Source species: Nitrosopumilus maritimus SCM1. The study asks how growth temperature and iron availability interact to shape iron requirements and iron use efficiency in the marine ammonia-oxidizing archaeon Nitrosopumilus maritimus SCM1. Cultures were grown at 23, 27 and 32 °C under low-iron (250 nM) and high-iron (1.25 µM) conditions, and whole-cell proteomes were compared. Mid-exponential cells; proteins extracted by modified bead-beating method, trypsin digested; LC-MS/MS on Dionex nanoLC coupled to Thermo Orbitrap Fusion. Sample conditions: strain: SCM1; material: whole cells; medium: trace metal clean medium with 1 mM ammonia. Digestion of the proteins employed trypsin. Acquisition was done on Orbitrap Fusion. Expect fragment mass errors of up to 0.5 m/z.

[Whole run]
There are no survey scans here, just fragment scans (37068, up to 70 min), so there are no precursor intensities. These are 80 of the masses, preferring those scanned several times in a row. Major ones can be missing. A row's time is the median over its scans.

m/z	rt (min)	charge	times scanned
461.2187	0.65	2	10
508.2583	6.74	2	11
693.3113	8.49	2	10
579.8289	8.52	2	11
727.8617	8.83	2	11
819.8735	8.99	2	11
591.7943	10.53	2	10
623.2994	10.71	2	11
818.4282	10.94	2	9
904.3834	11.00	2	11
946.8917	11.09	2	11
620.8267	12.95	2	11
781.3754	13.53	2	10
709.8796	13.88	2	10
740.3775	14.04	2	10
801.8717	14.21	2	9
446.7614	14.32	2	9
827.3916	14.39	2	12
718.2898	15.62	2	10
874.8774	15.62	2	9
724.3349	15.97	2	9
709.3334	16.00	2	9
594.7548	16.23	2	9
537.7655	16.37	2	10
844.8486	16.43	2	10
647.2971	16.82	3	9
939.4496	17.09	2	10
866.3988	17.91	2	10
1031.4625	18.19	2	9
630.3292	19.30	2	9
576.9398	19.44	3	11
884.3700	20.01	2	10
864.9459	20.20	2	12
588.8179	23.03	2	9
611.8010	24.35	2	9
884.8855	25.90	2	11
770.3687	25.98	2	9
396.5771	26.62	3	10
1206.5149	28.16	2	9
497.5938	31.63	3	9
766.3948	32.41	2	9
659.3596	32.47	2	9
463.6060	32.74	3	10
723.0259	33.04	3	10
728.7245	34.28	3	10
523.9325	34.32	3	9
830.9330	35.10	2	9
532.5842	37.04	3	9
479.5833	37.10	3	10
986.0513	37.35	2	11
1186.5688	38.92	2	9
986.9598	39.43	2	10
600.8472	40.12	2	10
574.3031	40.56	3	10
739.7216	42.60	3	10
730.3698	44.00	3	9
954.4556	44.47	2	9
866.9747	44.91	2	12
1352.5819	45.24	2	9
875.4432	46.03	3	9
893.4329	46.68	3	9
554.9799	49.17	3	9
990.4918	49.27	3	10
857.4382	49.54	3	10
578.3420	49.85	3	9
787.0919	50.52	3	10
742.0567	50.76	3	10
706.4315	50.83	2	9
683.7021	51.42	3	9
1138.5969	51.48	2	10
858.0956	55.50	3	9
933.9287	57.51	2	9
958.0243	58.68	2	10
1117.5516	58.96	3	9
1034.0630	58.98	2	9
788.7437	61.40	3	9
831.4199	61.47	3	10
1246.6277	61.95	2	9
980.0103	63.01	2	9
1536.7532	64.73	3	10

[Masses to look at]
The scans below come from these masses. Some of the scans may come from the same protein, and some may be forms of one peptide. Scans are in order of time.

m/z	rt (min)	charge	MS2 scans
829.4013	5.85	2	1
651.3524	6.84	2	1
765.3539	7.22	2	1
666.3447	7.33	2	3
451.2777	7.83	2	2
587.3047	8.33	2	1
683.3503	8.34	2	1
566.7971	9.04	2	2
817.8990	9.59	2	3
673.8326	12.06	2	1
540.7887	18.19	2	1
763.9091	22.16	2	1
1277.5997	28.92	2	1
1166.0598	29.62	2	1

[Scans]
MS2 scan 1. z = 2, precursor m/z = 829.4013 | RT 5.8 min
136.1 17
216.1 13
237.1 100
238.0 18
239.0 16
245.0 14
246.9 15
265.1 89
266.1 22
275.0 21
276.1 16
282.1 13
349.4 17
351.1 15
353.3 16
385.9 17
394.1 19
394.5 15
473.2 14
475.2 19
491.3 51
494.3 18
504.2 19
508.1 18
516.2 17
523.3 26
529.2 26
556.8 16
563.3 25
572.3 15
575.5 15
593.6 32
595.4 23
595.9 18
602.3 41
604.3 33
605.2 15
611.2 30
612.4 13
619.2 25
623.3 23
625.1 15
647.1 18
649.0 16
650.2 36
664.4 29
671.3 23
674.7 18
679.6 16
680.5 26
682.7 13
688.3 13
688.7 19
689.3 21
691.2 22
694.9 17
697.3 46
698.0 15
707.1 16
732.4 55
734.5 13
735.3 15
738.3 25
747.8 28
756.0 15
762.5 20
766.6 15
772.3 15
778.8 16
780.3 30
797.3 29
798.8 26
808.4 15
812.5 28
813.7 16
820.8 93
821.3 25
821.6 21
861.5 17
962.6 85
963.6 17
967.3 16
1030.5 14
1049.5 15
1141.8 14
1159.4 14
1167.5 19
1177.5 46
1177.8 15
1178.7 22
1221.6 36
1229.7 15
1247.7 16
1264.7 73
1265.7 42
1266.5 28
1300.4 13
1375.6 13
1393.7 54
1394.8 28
Ions assigned:
491.3 y4+
619.2 y5+
732.4 y6+
861.5 y7+
962.6 y8+
1177.5 y10+
1264.7 y11+
1393.7 y12+
697.3 y12++
265.1 b2+
394.1 b3+
797.3 b7+
1167.5 b10+
1375.6 y12-H2O+
780.3 b7-NH3+
237.1 a2+
820.8 parent-H2O++
136.1 Y immonium
963.6 y8+ isotope
1265.7 y11+ isotope
1394.8 y12+ isotope
Top candidate: TYESSQTELQESKK (0.99)

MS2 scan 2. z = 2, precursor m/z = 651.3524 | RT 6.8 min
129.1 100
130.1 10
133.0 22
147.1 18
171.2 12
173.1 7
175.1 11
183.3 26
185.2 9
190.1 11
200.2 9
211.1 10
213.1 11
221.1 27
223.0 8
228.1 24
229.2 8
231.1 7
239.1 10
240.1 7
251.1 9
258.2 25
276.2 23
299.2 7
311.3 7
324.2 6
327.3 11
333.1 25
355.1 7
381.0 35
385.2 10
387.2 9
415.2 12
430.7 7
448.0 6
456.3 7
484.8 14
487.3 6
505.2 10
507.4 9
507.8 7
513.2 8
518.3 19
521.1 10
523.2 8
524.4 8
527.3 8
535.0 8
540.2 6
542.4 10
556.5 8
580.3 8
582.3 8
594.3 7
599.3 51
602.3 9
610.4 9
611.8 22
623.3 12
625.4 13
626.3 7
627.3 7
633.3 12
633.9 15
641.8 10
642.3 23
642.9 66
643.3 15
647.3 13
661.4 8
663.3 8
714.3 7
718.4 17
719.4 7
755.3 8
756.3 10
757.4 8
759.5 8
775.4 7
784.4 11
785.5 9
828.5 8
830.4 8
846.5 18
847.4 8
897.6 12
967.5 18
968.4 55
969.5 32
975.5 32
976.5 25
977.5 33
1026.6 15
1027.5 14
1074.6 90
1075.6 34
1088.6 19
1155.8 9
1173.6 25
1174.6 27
Ions assigned:
147.1 y1+
276.2 y2+
518.3 y4+
647.3 y5+
324.2 y5++
718.4 y6+
846.5 y7+
975.5 y8+
1074.6 y9+
1173.6 y10+
228.1 b2+
327.3 b3+
456.3 b4+
784.4 b7+
897.6 b8+
1026.6 b9+
129.1 y1-H2O+
258.2 y2-H2O+
387.2 y3-H2O+
211.1 b2-NH3+
200.2 a2+
299.2 a3+
627.3 a6+
642.3 parent-H2O++
719.4 y6+ isotope
847.4 y7+ isotope
976.5 y8+ isotope
1075.6 y9+ isotope
Top candidate: KVVEQAELEEK (0.99)

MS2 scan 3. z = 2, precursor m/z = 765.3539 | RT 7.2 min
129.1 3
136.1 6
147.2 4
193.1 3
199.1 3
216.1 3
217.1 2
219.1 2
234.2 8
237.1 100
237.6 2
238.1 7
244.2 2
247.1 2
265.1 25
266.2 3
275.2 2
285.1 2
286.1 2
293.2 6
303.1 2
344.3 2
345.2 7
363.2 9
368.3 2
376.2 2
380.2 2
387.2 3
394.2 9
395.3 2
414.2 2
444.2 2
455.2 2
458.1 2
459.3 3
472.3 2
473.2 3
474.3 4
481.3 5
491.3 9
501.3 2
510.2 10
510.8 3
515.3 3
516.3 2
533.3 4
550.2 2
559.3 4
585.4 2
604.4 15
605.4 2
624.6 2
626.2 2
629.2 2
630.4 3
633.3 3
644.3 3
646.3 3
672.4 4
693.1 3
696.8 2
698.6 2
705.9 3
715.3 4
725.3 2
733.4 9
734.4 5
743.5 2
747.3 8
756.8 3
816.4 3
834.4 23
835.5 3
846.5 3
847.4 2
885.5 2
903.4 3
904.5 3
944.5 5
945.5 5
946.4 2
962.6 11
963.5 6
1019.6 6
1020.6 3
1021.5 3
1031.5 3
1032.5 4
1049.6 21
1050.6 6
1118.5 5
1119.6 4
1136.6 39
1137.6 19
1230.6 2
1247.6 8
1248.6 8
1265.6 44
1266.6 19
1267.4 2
Against scan 1, the neutral mass is about 128.09 Da lighter. The peaks in common include that scan's b2+ and b3+. Moved by the same mass: that scan's y4+ to 363.2 (y3+ here), y5+ to 491.3 (y4+ here), y6+ to 604.4 (y5+ here), y7+ to 733.4 (y6+ here), y8+ to 834.4 (y7+ here).
Ions assigned:
147.2 y1+
234.2 y2+
363.2 y3+
491.3 y4+
604.4 y5+
733.4 y6+
834.4 y7+
962.6 y8+
1049.6 y9+
1136.6 y10+
1265.6 y11+
633.3 y11++
265.1 b2+
394.2 b3+
481.3 b4+
216.1 y2-H2O+
345.2 y3-H2O+
474.3 y4-NH3+
816.4 y7-H2O+
944.5 y8-H2O+
1031.5 y9-H2O+
1032.5 y9-NH3+
1118.5 y10-H2O+
1247.6 y11-H2O+
1248.6 y11-NH3+
247.1 b2-H2O+
376.2 b3-H2O+
550.2 b5-H2O+
237.1 a2+
136.1 Y immonium
395.3 b3+ isotope
605.4 y5+ isotope
734.4 y6+ isotope
835.5 y7+ isotope
963.5 y8+ isotope
1050.6 y9+ isotope
1137.6 y10+ isotope
1266.6 y11+ isotope
Top candidate: TYESSQTELQESK (0.99)

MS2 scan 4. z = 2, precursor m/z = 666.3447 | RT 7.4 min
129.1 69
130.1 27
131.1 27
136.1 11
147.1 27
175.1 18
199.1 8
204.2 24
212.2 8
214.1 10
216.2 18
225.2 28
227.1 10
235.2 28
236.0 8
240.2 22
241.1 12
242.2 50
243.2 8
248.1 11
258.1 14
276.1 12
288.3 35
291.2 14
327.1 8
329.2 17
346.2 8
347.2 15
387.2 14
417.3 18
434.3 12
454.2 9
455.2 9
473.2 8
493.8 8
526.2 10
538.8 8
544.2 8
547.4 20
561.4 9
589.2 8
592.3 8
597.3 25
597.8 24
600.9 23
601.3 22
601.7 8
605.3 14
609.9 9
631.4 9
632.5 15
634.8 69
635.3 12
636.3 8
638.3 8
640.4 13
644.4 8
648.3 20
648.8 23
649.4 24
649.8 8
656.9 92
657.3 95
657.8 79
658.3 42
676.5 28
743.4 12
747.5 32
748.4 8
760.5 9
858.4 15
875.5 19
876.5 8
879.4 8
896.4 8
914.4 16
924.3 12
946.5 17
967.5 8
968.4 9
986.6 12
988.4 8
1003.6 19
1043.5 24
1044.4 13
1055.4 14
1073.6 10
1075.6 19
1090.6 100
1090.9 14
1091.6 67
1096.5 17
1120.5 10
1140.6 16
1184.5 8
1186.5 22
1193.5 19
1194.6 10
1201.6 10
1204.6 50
Ions assigned:
147.1 y1+
248.1 y2+
434.3 y4+
547.4 y5+
676.5 y6+
747.5 y7+
875.5 y8+
1003.6 y9+
1090.6 y10+
609.9 y11++
242.2 b2+
329.2 b3+
129.1 y1-H2O+
858.4 y8-NH3+
1201.6 y11-NH3+
225.2 b2-NH3+
638.3 b6-H2O+
214.1 a2+
657.3 parent-H2O++
748.4 y7+ isotope
876.5 y8+ isotope
Top candidate: IQSQQAELDATK (0.99)

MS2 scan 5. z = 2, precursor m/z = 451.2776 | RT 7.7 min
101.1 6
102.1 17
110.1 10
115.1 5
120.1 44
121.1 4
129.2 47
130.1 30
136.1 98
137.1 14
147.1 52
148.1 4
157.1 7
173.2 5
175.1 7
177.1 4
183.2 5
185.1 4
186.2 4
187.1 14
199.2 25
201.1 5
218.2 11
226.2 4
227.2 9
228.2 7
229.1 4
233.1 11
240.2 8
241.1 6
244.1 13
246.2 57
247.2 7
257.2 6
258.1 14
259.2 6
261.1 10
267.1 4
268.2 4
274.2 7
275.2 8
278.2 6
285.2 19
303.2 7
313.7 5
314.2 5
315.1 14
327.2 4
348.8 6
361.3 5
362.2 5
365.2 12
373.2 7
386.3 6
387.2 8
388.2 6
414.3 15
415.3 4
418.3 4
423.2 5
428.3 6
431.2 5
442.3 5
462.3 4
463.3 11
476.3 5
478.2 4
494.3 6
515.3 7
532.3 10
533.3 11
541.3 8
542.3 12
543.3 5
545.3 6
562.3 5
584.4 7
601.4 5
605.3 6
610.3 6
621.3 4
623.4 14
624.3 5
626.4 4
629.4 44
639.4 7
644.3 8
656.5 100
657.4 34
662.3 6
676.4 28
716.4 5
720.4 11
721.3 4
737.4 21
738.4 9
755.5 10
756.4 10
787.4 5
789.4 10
Ions assigned:
147.1 y1+
246.2 y2+
361.3 y3+
327.2 b3+
428.3 b4+
541.3 b5+
656.5 b6+
755.5 b7+
639.4 b6-NH3+
737.4 b7-H2O+
129.2 a1+
657.4 b6+ isotope
Top candidate: RAVTLDVK (0.90); else TALQNKVK (0.05)
Another sequence also explains some of the peaks.

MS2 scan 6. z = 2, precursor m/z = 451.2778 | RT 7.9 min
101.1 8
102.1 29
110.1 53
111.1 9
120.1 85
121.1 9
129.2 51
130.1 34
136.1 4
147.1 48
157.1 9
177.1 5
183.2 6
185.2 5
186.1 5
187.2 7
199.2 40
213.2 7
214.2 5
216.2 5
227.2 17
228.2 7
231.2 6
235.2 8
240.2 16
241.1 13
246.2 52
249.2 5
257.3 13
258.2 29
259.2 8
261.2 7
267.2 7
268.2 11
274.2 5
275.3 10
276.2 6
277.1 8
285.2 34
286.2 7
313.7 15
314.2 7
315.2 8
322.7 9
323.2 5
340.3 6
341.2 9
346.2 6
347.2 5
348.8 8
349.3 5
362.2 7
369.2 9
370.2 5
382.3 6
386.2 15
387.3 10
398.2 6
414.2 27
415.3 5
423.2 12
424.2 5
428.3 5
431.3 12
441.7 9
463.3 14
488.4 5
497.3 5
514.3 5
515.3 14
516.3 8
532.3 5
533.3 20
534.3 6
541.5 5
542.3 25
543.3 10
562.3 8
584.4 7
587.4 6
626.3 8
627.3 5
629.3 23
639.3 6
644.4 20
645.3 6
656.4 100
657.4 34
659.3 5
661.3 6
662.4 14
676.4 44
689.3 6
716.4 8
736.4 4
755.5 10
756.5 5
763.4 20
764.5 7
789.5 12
Ions assigned:
147.1 y1+
246.2 y2+
488.4 y4+
414.2 b4+
656.4 b6+
755.5 b7+
129.2 y1-H2O+
268.2 b3-H2O+
639.3 b6-NH3+
258.2 a3+
415.3 b4+ isotope
657.4 b6+ isotope
756.5 b7+ isotope
Top candidate: TALQNKVK (0.50); else RAVTLDVK (0.10)
Another sequence also explains some of the peaks.

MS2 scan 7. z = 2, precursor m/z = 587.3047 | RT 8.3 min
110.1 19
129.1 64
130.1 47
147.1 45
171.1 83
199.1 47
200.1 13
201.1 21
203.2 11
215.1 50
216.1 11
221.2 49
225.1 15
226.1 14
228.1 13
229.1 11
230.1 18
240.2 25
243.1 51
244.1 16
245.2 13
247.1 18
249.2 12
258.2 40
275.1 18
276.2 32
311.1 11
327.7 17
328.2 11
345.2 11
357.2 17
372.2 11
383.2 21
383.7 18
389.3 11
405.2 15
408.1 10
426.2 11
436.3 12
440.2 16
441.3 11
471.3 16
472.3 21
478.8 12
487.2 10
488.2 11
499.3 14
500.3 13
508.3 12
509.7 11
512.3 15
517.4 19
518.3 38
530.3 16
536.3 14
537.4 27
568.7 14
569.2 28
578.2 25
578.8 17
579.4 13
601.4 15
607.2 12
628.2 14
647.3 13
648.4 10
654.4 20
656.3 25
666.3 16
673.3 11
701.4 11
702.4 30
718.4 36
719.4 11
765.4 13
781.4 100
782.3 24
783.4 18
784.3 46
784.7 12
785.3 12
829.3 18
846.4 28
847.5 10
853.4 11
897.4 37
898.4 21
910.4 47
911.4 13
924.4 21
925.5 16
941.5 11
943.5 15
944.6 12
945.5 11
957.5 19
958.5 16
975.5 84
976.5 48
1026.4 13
Relative to scan 2, the neutral mass is about 128.10 Da lighter. Shared peaks include scan 2's y1+, y2+, y4+, y5+, y6+, y7+ and y8+. Shifted by that mass: scan 2's b3+ to 199.1 (b2+ here), b4+ to 328.2 (b3+ here), b7+ to 656.3 (b6+ here).
Ions assigned:
147.1 y1+
276.2 y2+
405.2 y3+
518.3 y4+
647.3 y5+
718.4 y6+
846.4 y7+
975.5 y8+
199.1 b2+
328.2 b3+
656.3 b6+
129.1 y1-H2O+
701.4 y6-NH3+
957.5 y8-H2O+
171.1 a2+
578.2 parent-H2O++
719.4 y6+ isotope
847.5 y7+ isotope
976.5 y8+ isotope
Top candidate: VVEQAELEEK (0.99)

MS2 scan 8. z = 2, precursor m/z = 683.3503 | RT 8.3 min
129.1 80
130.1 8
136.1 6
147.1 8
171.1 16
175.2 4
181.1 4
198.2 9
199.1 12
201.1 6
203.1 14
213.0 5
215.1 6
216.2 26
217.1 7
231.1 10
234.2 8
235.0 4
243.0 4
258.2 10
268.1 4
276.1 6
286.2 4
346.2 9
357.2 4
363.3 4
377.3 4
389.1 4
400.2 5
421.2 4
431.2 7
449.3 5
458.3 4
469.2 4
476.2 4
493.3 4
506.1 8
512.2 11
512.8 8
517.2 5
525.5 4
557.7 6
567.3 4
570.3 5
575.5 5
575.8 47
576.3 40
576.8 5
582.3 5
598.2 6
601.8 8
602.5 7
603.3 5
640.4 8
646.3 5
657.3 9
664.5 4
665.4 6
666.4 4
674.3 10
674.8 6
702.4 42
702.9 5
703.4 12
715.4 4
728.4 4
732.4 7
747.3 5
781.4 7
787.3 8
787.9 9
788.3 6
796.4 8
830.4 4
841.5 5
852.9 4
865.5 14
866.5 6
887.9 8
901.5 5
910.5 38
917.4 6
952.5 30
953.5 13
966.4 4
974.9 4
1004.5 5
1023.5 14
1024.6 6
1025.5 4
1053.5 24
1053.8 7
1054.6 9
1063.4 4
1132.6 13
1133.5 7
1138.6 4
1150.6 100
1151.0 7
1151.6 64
Ions assigned:
147.1 y1+
234.2 y2+
363.3 y3+
702.4 y6+
865.5 y7+
952.5 y8+
1053.5 y9+
1150.6 y10+
575.8 y10++
216.2 b2+
664.5 b6+
1132.6 b10+
129.1 y1-H2O+
346.2 y3-NH3+
458.3 y4-H2O+
198.2 b2-H2O+
199.1 b2-NH3+
674.3 parent-H2O++
136.1 Y immonium
866.5 y7+ isotope
953.5 y8+ isotope
Top candidate: SKPTSYPELESK (0.99)

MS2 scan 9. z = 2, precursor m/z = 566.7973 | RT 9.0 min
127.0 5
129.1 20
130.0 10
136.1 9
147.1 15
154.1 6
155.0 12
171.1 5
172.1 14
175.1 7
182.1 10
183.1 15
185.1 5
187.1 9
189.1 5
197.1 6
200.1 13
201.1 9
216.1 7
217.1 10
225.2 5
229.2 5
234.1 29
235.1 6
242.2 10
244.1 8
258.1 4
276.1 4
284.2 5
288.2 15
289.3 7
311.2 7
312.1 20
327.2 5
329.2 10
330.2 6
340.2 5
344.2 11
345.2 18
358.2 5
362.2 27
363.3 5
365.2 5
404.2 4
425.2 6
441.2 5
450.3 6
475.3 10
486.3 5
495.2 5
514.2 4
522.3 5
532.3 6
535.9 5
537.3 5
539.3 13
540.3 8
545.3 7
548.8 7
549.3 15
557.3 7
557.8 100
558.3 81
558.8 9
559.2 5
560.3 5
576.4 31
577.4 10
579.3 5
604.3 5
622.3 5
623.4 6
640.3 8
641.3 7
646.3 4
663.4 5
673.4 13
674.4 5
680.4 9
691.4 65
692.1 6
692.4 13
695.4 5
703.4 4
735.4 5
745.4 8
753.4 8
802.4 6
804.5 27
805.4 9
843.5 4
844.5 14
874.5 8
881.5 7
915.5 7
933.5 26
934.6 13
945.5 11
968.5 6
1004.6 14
Ions assigned:
147.1 y1+
234.1 y2+
362.2 y3+
475.3 y4+
576.4 y5+
691.4 y6+
804.5 y7+
933.5 y8+
1004.6 y9+
200.1 b2+
329.2 b3+
557.3 b5+
129.1 y1-H2O+
216.1 y2-H2O+
217.1 y2-NH3+
344.2 y3-H2O+
345.2 y3-NH3+
673.4 y6-H2O+
915.5 y8-H2O+
182.1 b2-H2O+
183.1 b2-NH3+
311.2 b3-H2O+
312.1 b3-NH3+
425.2 b4-NH3+
539.3 b5-H2O+
640.3 b6-H2O+
753.4 b7-H2O+
881.5 b8-H2O+
968.5 b9-H2O+
172.1 a2+
557.8 parent-H2O++
363.3 y3+ isotope
577.4 y5+ isotope
805.4 y7+ isotope
934.6 y8+ isotope
Top candidate: QAELDTIQSK (0.99)

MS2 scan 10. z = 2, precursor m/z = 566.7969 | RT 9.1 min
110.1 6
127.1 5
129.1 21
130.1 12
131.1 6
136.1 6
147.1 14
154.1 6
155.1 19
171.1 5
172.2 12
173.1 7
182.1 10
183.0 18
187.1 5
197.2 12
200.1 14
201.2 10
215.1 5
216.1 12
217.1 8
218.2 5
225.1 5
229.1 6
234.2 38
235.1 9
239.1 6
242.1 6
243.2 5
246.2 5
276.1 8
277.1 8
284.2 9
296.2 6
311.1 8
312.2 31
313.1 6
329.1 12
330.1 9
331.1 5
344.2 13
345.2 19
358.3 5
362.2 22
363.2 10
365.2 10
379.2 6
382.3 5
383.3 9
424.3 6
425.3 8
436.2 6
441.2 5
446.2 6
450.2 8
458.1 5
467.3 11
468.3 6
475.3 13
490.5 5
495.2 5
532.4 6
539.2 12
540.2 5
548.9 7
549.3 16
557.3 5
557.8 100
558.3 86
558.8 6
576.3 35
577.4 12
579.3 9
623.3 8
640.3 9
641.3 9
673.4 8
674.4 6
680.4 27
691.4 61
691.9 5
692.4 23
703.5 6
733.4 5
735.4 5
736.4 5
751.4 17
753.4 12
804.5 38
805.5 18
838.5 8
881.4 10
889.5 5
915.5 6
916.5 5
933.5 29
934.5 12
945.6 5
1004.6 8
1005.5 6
Same precursor as scan 9 and at about the same time. Shared peaks include scan 9's y2+, y3+, y4+, y5+, y6+, y7+, y8+ and y9+.
Ions assigned:
147.1 y1+
234.2 y2+
362.2 y3+
475.3 y4+
576.3 y5+
691.4 y6+
804.5 y7+
933.5 y8+
467.3 y8++
1004.6 y9+
200.1 b2+
329.1 b3+
557.3 b5+
129.1 y1-H2O+
216.1 y2-H2O+
344.2 y3-H2O+
345.2 y3-NH3+
673.4 y6-H2O+
915.5 y8-H2O+
182.1 b2-H2O+
183.0 b2-NH3+
311.1 b3-H2O+
312.2 b3-NH3+
424.3 b4-H2O+
425.3 b4-NH3+
539.2 b5-H2O+
640.3 b6-H2O+
753.4 b7-H2O+
881.4 b8-H2O+
172.2 a2+
557.8 parent-H2O++
577.4 y5+ isotope
805.5 y7+ isotope
934.5 y8+ isotope
1005.5 y9+ isotope
Top candidate: QAELDTIQSK (0.99)

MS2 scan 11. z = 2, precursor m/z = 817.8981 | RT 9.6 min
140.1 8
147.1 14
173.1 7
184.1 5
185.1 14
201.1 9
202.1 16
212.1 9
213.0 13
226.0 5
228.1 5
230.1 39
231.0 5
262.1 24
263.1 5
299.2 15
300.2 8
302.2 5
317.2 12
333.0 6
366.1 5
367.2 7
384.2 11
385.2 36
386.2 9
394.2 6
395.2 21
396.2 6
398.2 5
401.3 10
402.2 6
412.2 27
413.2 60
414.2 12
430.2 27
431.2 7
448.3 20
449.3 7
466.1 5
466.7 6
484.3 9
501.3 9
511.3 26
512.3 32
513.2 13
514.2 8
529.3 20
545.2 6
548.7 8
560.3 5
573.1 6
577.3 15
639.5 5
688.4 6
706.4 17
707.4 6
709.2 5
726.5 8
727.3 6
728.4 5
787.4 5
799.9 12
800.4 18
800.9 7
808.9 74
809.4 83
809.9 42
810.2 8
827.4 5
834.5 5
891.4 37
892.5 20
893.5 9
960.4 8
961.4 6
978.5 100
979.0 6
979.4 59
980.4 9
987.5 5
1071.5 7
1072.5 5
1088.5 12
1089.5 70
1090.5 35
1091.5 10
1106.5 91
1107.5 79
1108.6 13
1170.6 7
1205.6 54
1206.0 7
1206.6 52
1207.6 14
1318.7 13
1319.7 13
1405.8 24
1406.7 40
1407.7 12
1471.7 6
Ions assigned:
147.1 y1+
262.1 y2+
448.3 y4+
577.3 y5+
706.4 y6+
834.5 y7+
891.4 y8+
978.5 y9+
1106.5 y10+
1205.6 y11+
1318.7 y12+
1405.8 y13+
230.1 b2+
317.2 b3+
430.2 b4+
529.3 b5+
560.3 y5-NH3+
688.4 y6-H2O+
960.4 y9-H2O+
1088.5 y10-H2O+
1089.5 y10-NH3+
212.1 b2-H2O+
213.0 b2-NH3+
299.2 b3-H2O+
412.2 b4-H2O+
413.2 b4-NH3+
511.3 b5-H2O+
512.3 b5-NH3+
639.5 b6-H2O+
726.5 b7-H2O+
1170.6 b11-NH3+
1471.7 b14-NH3+
202.1 a2+
501.3 a5+
808.9 parent-H2O++
414.2 b4-NH3+ isotope
449.3 y4+ isotope
513.2 b5-NH3+ isotope
707.4 y6+ isotope
892.5 y8+ isotope
1090.5 y10-NH3+ isotope
1107.5 y10+ isotope
1319.7 y12+ isotope
Top candidate: QTSLVQSGQEESVDK (0.99)

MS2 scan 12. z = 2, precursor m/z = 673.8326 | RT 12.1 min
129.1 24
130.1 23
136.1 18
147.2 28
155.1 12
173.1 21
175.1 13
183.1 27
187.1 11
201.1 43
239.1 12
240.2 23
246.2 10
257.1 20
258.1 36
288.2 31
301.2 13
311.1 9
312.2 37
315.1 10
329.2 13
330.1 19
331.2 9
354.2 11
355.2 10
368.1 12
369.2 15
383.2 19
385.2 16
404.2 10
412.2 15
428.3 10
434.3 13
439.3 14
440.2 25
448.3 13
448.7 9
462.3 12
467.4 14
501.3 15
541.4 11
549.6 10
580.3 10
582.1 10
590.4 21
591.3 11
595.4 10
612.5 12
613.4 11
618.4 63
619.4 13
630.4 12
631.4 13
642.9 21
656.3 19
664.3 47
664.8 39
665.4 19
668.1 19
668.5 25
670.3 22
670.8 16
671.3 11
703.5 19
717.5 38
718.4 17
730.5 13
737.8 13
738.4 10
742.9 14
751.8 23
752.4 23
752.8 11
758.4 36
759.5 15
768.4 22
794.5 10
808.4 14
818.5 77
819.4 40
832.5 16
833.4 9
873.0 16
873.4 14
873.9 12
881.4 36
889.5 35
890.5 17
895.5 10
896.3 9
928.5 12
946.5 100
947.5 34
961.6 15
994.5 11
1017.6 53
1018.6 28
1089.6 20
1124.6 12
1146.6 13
Ions assigned:
175.1 y1+
288.2 y2+
618.4 y5+
717.5 y6+
818.5 y7+
889.5 y8+
946.5 y9+
1017.6 y10+
1146.6 y11+
201.1 b2+
330.1 b3+
630.4 b7+
928.5 y9-H2O+
183.1 b2-H2O+
312.2 b3-H2O+
383.2 b4-H2O+
440.2 b5-H2O+
173.1 a2+
664.3 parent-H2O++
619.4 y5+ isotope
718.4 y6+ isotope
819.4 y7+ isotope
890.5 y8+ isotope
947.5 y9+ isotope
1018.6 y10+ isotope
Top candidate: EAEAGATVTNDLR (0.99)

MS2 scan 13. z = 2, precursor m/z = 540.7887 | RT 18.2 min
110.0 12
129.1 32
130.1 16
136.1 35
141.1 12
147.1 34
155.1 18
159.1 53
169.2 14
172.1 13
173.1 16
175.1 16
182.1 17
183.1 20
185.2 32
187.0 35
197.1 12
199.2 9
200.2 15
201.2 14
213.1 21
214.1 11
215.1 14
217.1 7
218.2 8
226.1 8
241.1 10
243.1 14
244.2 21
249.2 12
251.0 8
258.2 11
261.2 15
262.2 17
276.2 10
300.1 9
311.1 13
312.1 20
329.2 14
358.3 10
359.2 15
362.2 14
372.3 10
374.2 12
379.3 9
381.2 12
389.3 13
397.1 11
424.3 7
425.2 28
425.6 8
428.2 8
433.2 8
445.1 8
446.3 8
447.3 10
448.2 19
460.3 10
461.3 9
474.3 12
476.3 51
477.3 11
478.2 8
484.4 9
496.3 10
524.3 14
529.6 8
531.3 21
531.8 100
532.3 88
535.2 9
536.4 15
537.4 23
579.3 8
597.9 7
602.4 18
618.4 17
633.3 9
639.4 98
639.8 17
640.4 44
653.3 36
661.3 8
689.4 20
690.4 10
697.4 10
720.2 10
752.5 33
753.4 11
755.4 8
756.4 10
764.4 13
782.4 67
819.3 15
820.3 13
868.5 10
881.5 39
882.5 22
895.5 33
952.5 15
Ions assigned:
175.1 y1+
276.2 y2+
389.3 y3+
476.3 y4+
639.4 y5+
752.5 y6+
881.5 y7+
952.5 y8+
200.2 b2+
329.2 b3+
372.3 y3-NH3+
182.1 b2-H2O+
183.1 b2-NH3+
311.1 b3-H2O+
312.1 b3-NH3+
424.3 b4-H2O+
425.2 b4-NH3+
172.1 a2+
531.8 parent-H2O++
136.1 Y immonium
477.3 y4+ isotope
753.4 y6+ isotope
882.5 y7+ isotope
Top candidate: QAEIYSLTR (0.99)

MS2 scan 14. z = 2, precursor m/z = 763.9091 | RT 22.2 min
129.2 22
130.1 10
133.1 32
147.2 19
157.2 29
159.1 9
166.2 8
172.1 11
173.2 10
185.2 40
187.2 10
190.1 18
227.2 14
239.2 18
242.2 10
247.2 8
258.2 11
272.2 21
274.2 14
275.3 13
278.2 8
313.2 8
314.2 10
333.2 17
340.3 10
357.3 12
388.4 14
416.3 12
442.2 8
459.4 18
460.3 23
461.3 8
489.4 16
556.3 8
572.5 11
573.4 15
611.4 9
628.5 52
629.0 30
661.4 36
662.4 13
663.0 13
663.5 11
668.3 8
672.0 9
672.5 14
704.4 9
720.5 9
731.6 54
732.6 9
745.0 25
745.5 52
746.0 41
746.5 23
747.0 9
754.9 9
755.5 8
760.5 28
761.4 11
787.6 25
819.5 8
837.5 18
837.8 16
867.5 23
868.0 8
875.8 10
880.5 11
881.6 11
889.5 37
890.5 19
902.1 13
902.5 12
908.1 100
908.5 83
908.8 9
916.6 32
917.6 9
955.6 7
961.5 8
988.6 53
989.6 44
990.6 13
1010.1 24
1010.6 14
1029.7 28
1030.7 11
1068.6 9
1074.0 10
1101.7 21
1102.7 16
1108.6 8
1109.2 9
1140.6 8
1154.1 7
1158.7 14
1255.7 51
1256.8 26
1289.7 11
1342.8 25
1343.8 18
Ions assigned:
147.2 y1+
275.3 y2+
388.4 y3+
459.4 y4+
572.5 y5+
787.6 y7+
916.6 y8+
1029.7 y9+
1158.7 y10+
1255.7 y11+
628.5 y11++
1342.8 y12+
672.0 y12++
720.5 y13++
185.2 b2+
272.2 b3+
611.4 b6+
955.6 b9+
1068.6 b10+
129.2 y1-H2O+
258.2 y2-NH3+
1140.6 y10-H2O+
157.2 a2+
754.9 parent-H2O++
917.6 y8+ isotope
1030.7 y9+ isotope
1256.8 y11+ isotope
1343.8 y12+ isotope
Top candidate: SPSPELESQLALQK (0.99)

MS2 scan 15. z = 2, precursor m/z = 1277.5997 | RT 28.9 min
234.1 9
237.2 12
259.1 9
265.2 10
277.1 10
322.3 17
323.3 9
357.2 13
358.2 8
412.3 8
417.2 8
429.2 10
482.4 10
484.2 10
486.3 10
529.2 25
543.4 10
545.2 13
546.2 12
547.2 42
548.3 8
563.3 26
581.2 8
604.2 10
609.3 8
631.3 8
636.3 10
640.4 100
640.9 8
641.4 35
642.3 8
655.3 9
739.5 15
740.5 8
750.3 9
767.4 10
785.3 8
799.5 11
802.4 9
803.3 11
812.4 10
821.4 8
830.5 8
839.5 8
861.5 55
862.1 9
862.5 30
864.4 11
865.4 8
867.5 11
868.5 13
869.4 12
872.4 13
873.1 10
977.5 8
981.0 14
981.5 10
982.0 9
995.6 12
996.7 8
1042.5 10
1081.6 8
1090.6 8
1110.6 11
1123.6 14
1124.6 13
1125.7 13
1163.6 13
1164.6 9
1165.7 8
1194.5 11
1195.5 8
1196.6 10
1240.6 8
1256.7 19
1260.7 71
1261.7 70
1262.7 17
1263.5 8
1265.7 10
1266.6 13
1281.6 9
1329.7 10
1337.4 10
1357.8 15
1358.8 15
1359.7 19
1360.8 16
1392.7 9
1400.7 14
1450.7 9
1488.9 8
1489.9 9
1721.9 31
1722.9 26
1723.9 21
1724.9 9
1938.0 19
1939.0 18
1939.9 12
Ions assigned:
234.1 y2+
609.3 y5+
1163.6 y10+
1260.7 y11+
1489.9 y13+
867.5 y15++
357.2 b3+
486.3 b4+
750.3 b6+
821.4 b7+
631.3 b5-H2O+
803.3 b7-H2O+
1164.6 y10+ isotope
1261.7 y11+ isotope
Top candidate: VEQEYTADETQPPEQSIDFISK (0.90)

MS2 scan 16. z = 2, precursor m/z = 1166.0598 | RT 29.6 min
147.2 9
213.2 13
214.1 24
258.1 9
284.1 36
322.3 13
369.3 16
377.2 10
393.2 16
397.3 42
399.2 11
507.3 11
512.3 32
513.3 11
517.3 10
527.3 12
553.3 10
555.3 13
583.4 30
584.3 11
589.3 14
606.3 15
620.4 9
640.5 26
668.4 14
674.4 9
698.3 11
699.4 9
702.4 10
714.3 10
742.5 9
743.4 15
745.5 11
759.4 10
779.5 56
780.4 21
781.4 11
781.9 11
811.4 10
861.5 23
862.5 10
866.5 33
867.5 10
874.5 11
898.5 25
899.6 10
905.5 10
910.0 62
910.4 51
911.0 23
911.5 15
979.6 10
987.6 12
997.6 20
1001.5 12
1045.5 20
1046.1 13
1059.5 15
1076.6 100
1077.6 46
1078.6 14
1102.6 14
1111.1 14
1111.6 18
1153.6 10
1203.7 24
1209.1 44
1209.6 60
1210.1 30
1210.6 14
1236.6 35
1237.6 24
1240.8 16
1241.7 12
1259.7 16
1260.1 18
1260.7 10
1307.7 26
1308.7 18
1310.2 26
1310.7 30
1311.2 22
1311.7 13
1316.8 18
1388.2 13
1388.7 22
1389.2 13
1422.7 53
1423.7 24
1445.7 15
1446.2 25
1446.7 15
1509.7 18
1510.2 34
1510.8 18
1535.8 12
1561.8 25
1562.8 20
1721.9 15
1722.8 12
Ions assigned:
147.2 y1+
517.3 y4+
745.5 y6+
874.5 y7+
987.6 y8+
1102.6 y9+
1203.7 y10+
1316.8 y11+
759.4 b7+
258.1 y2-H2O+
1111.6 b10-NH3+
Top candidate: SNSINNEQQITDLENNLQEK (0.90)

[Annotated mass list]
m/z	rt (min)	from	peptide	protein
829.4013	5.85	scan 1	TYESSQTELQESKK	Chromosome segregation ATPase-like protein (A9A4J3)
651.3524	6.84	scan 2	KVVEQAELEEK	Chromosome segregation ATPase-like protein (A9A4J3)
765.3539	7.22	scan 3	TYESSQTELQESK	Chromosome segregation ATPase-like protein (A9A4J3)
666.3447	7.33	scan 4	IQSQQAELDATK	Chromosome segregation ATPase-like protein (A9A4J3)
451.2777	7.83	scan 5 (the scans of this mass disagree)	RAVTLDVK	-
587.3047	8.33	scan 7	VVEQAELEEK	Chromosome segregation ATPase-like protein (A9A4J3)
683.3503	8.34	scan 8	SKPTSYPELESK	Chromosome segregation ATPase-like protein (A9A4J3)
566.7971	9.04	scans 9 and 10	QAELDTIQSK	Chromosome segregation ATPase-like protein (A9A4J3)
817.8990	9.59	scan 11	QTSLVQSGQEESVDK	Chromosome segregation ATPase-like protein (A9A4J3)
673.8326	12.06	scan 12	EAEAGATVTNDLR	Chromosome segregation ATPase-like protein (A9A4J3)
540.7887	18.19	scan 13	QAEIYSLTR	Chromosome segregation ATPase-like protein (A9A4J3)
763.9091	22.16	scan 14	SPSPELESQLALQK	Chromosome segregation ATPase-like protein (A9A4J3)
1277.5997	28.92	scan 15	VEQEYTADETQPPEQSIDFISK	Chromosome segregation ATPase-like protein (A9A4J3)
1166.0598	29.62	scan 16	SNSINNEQQITDLENNLQEK	Chromosome segregation ATPase-like protein (A9A4J3)

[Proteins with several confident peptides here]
- Scans 1, 2, 3, 4, 7, 8, 9, 10, 11, 12, 13, 14, 15 and 16: 13 peptides of Chromosome segregation ATPase-like protein (Nmar_1075, A9A4J3). These scans cover residues 52-73, 149-162, 195-205, 389-408, 437-448, 533-541, 638-651, 753-762, 884-895, 960-974 and 1008-1020 of its 1206 residues. Scan 6 may belong here too.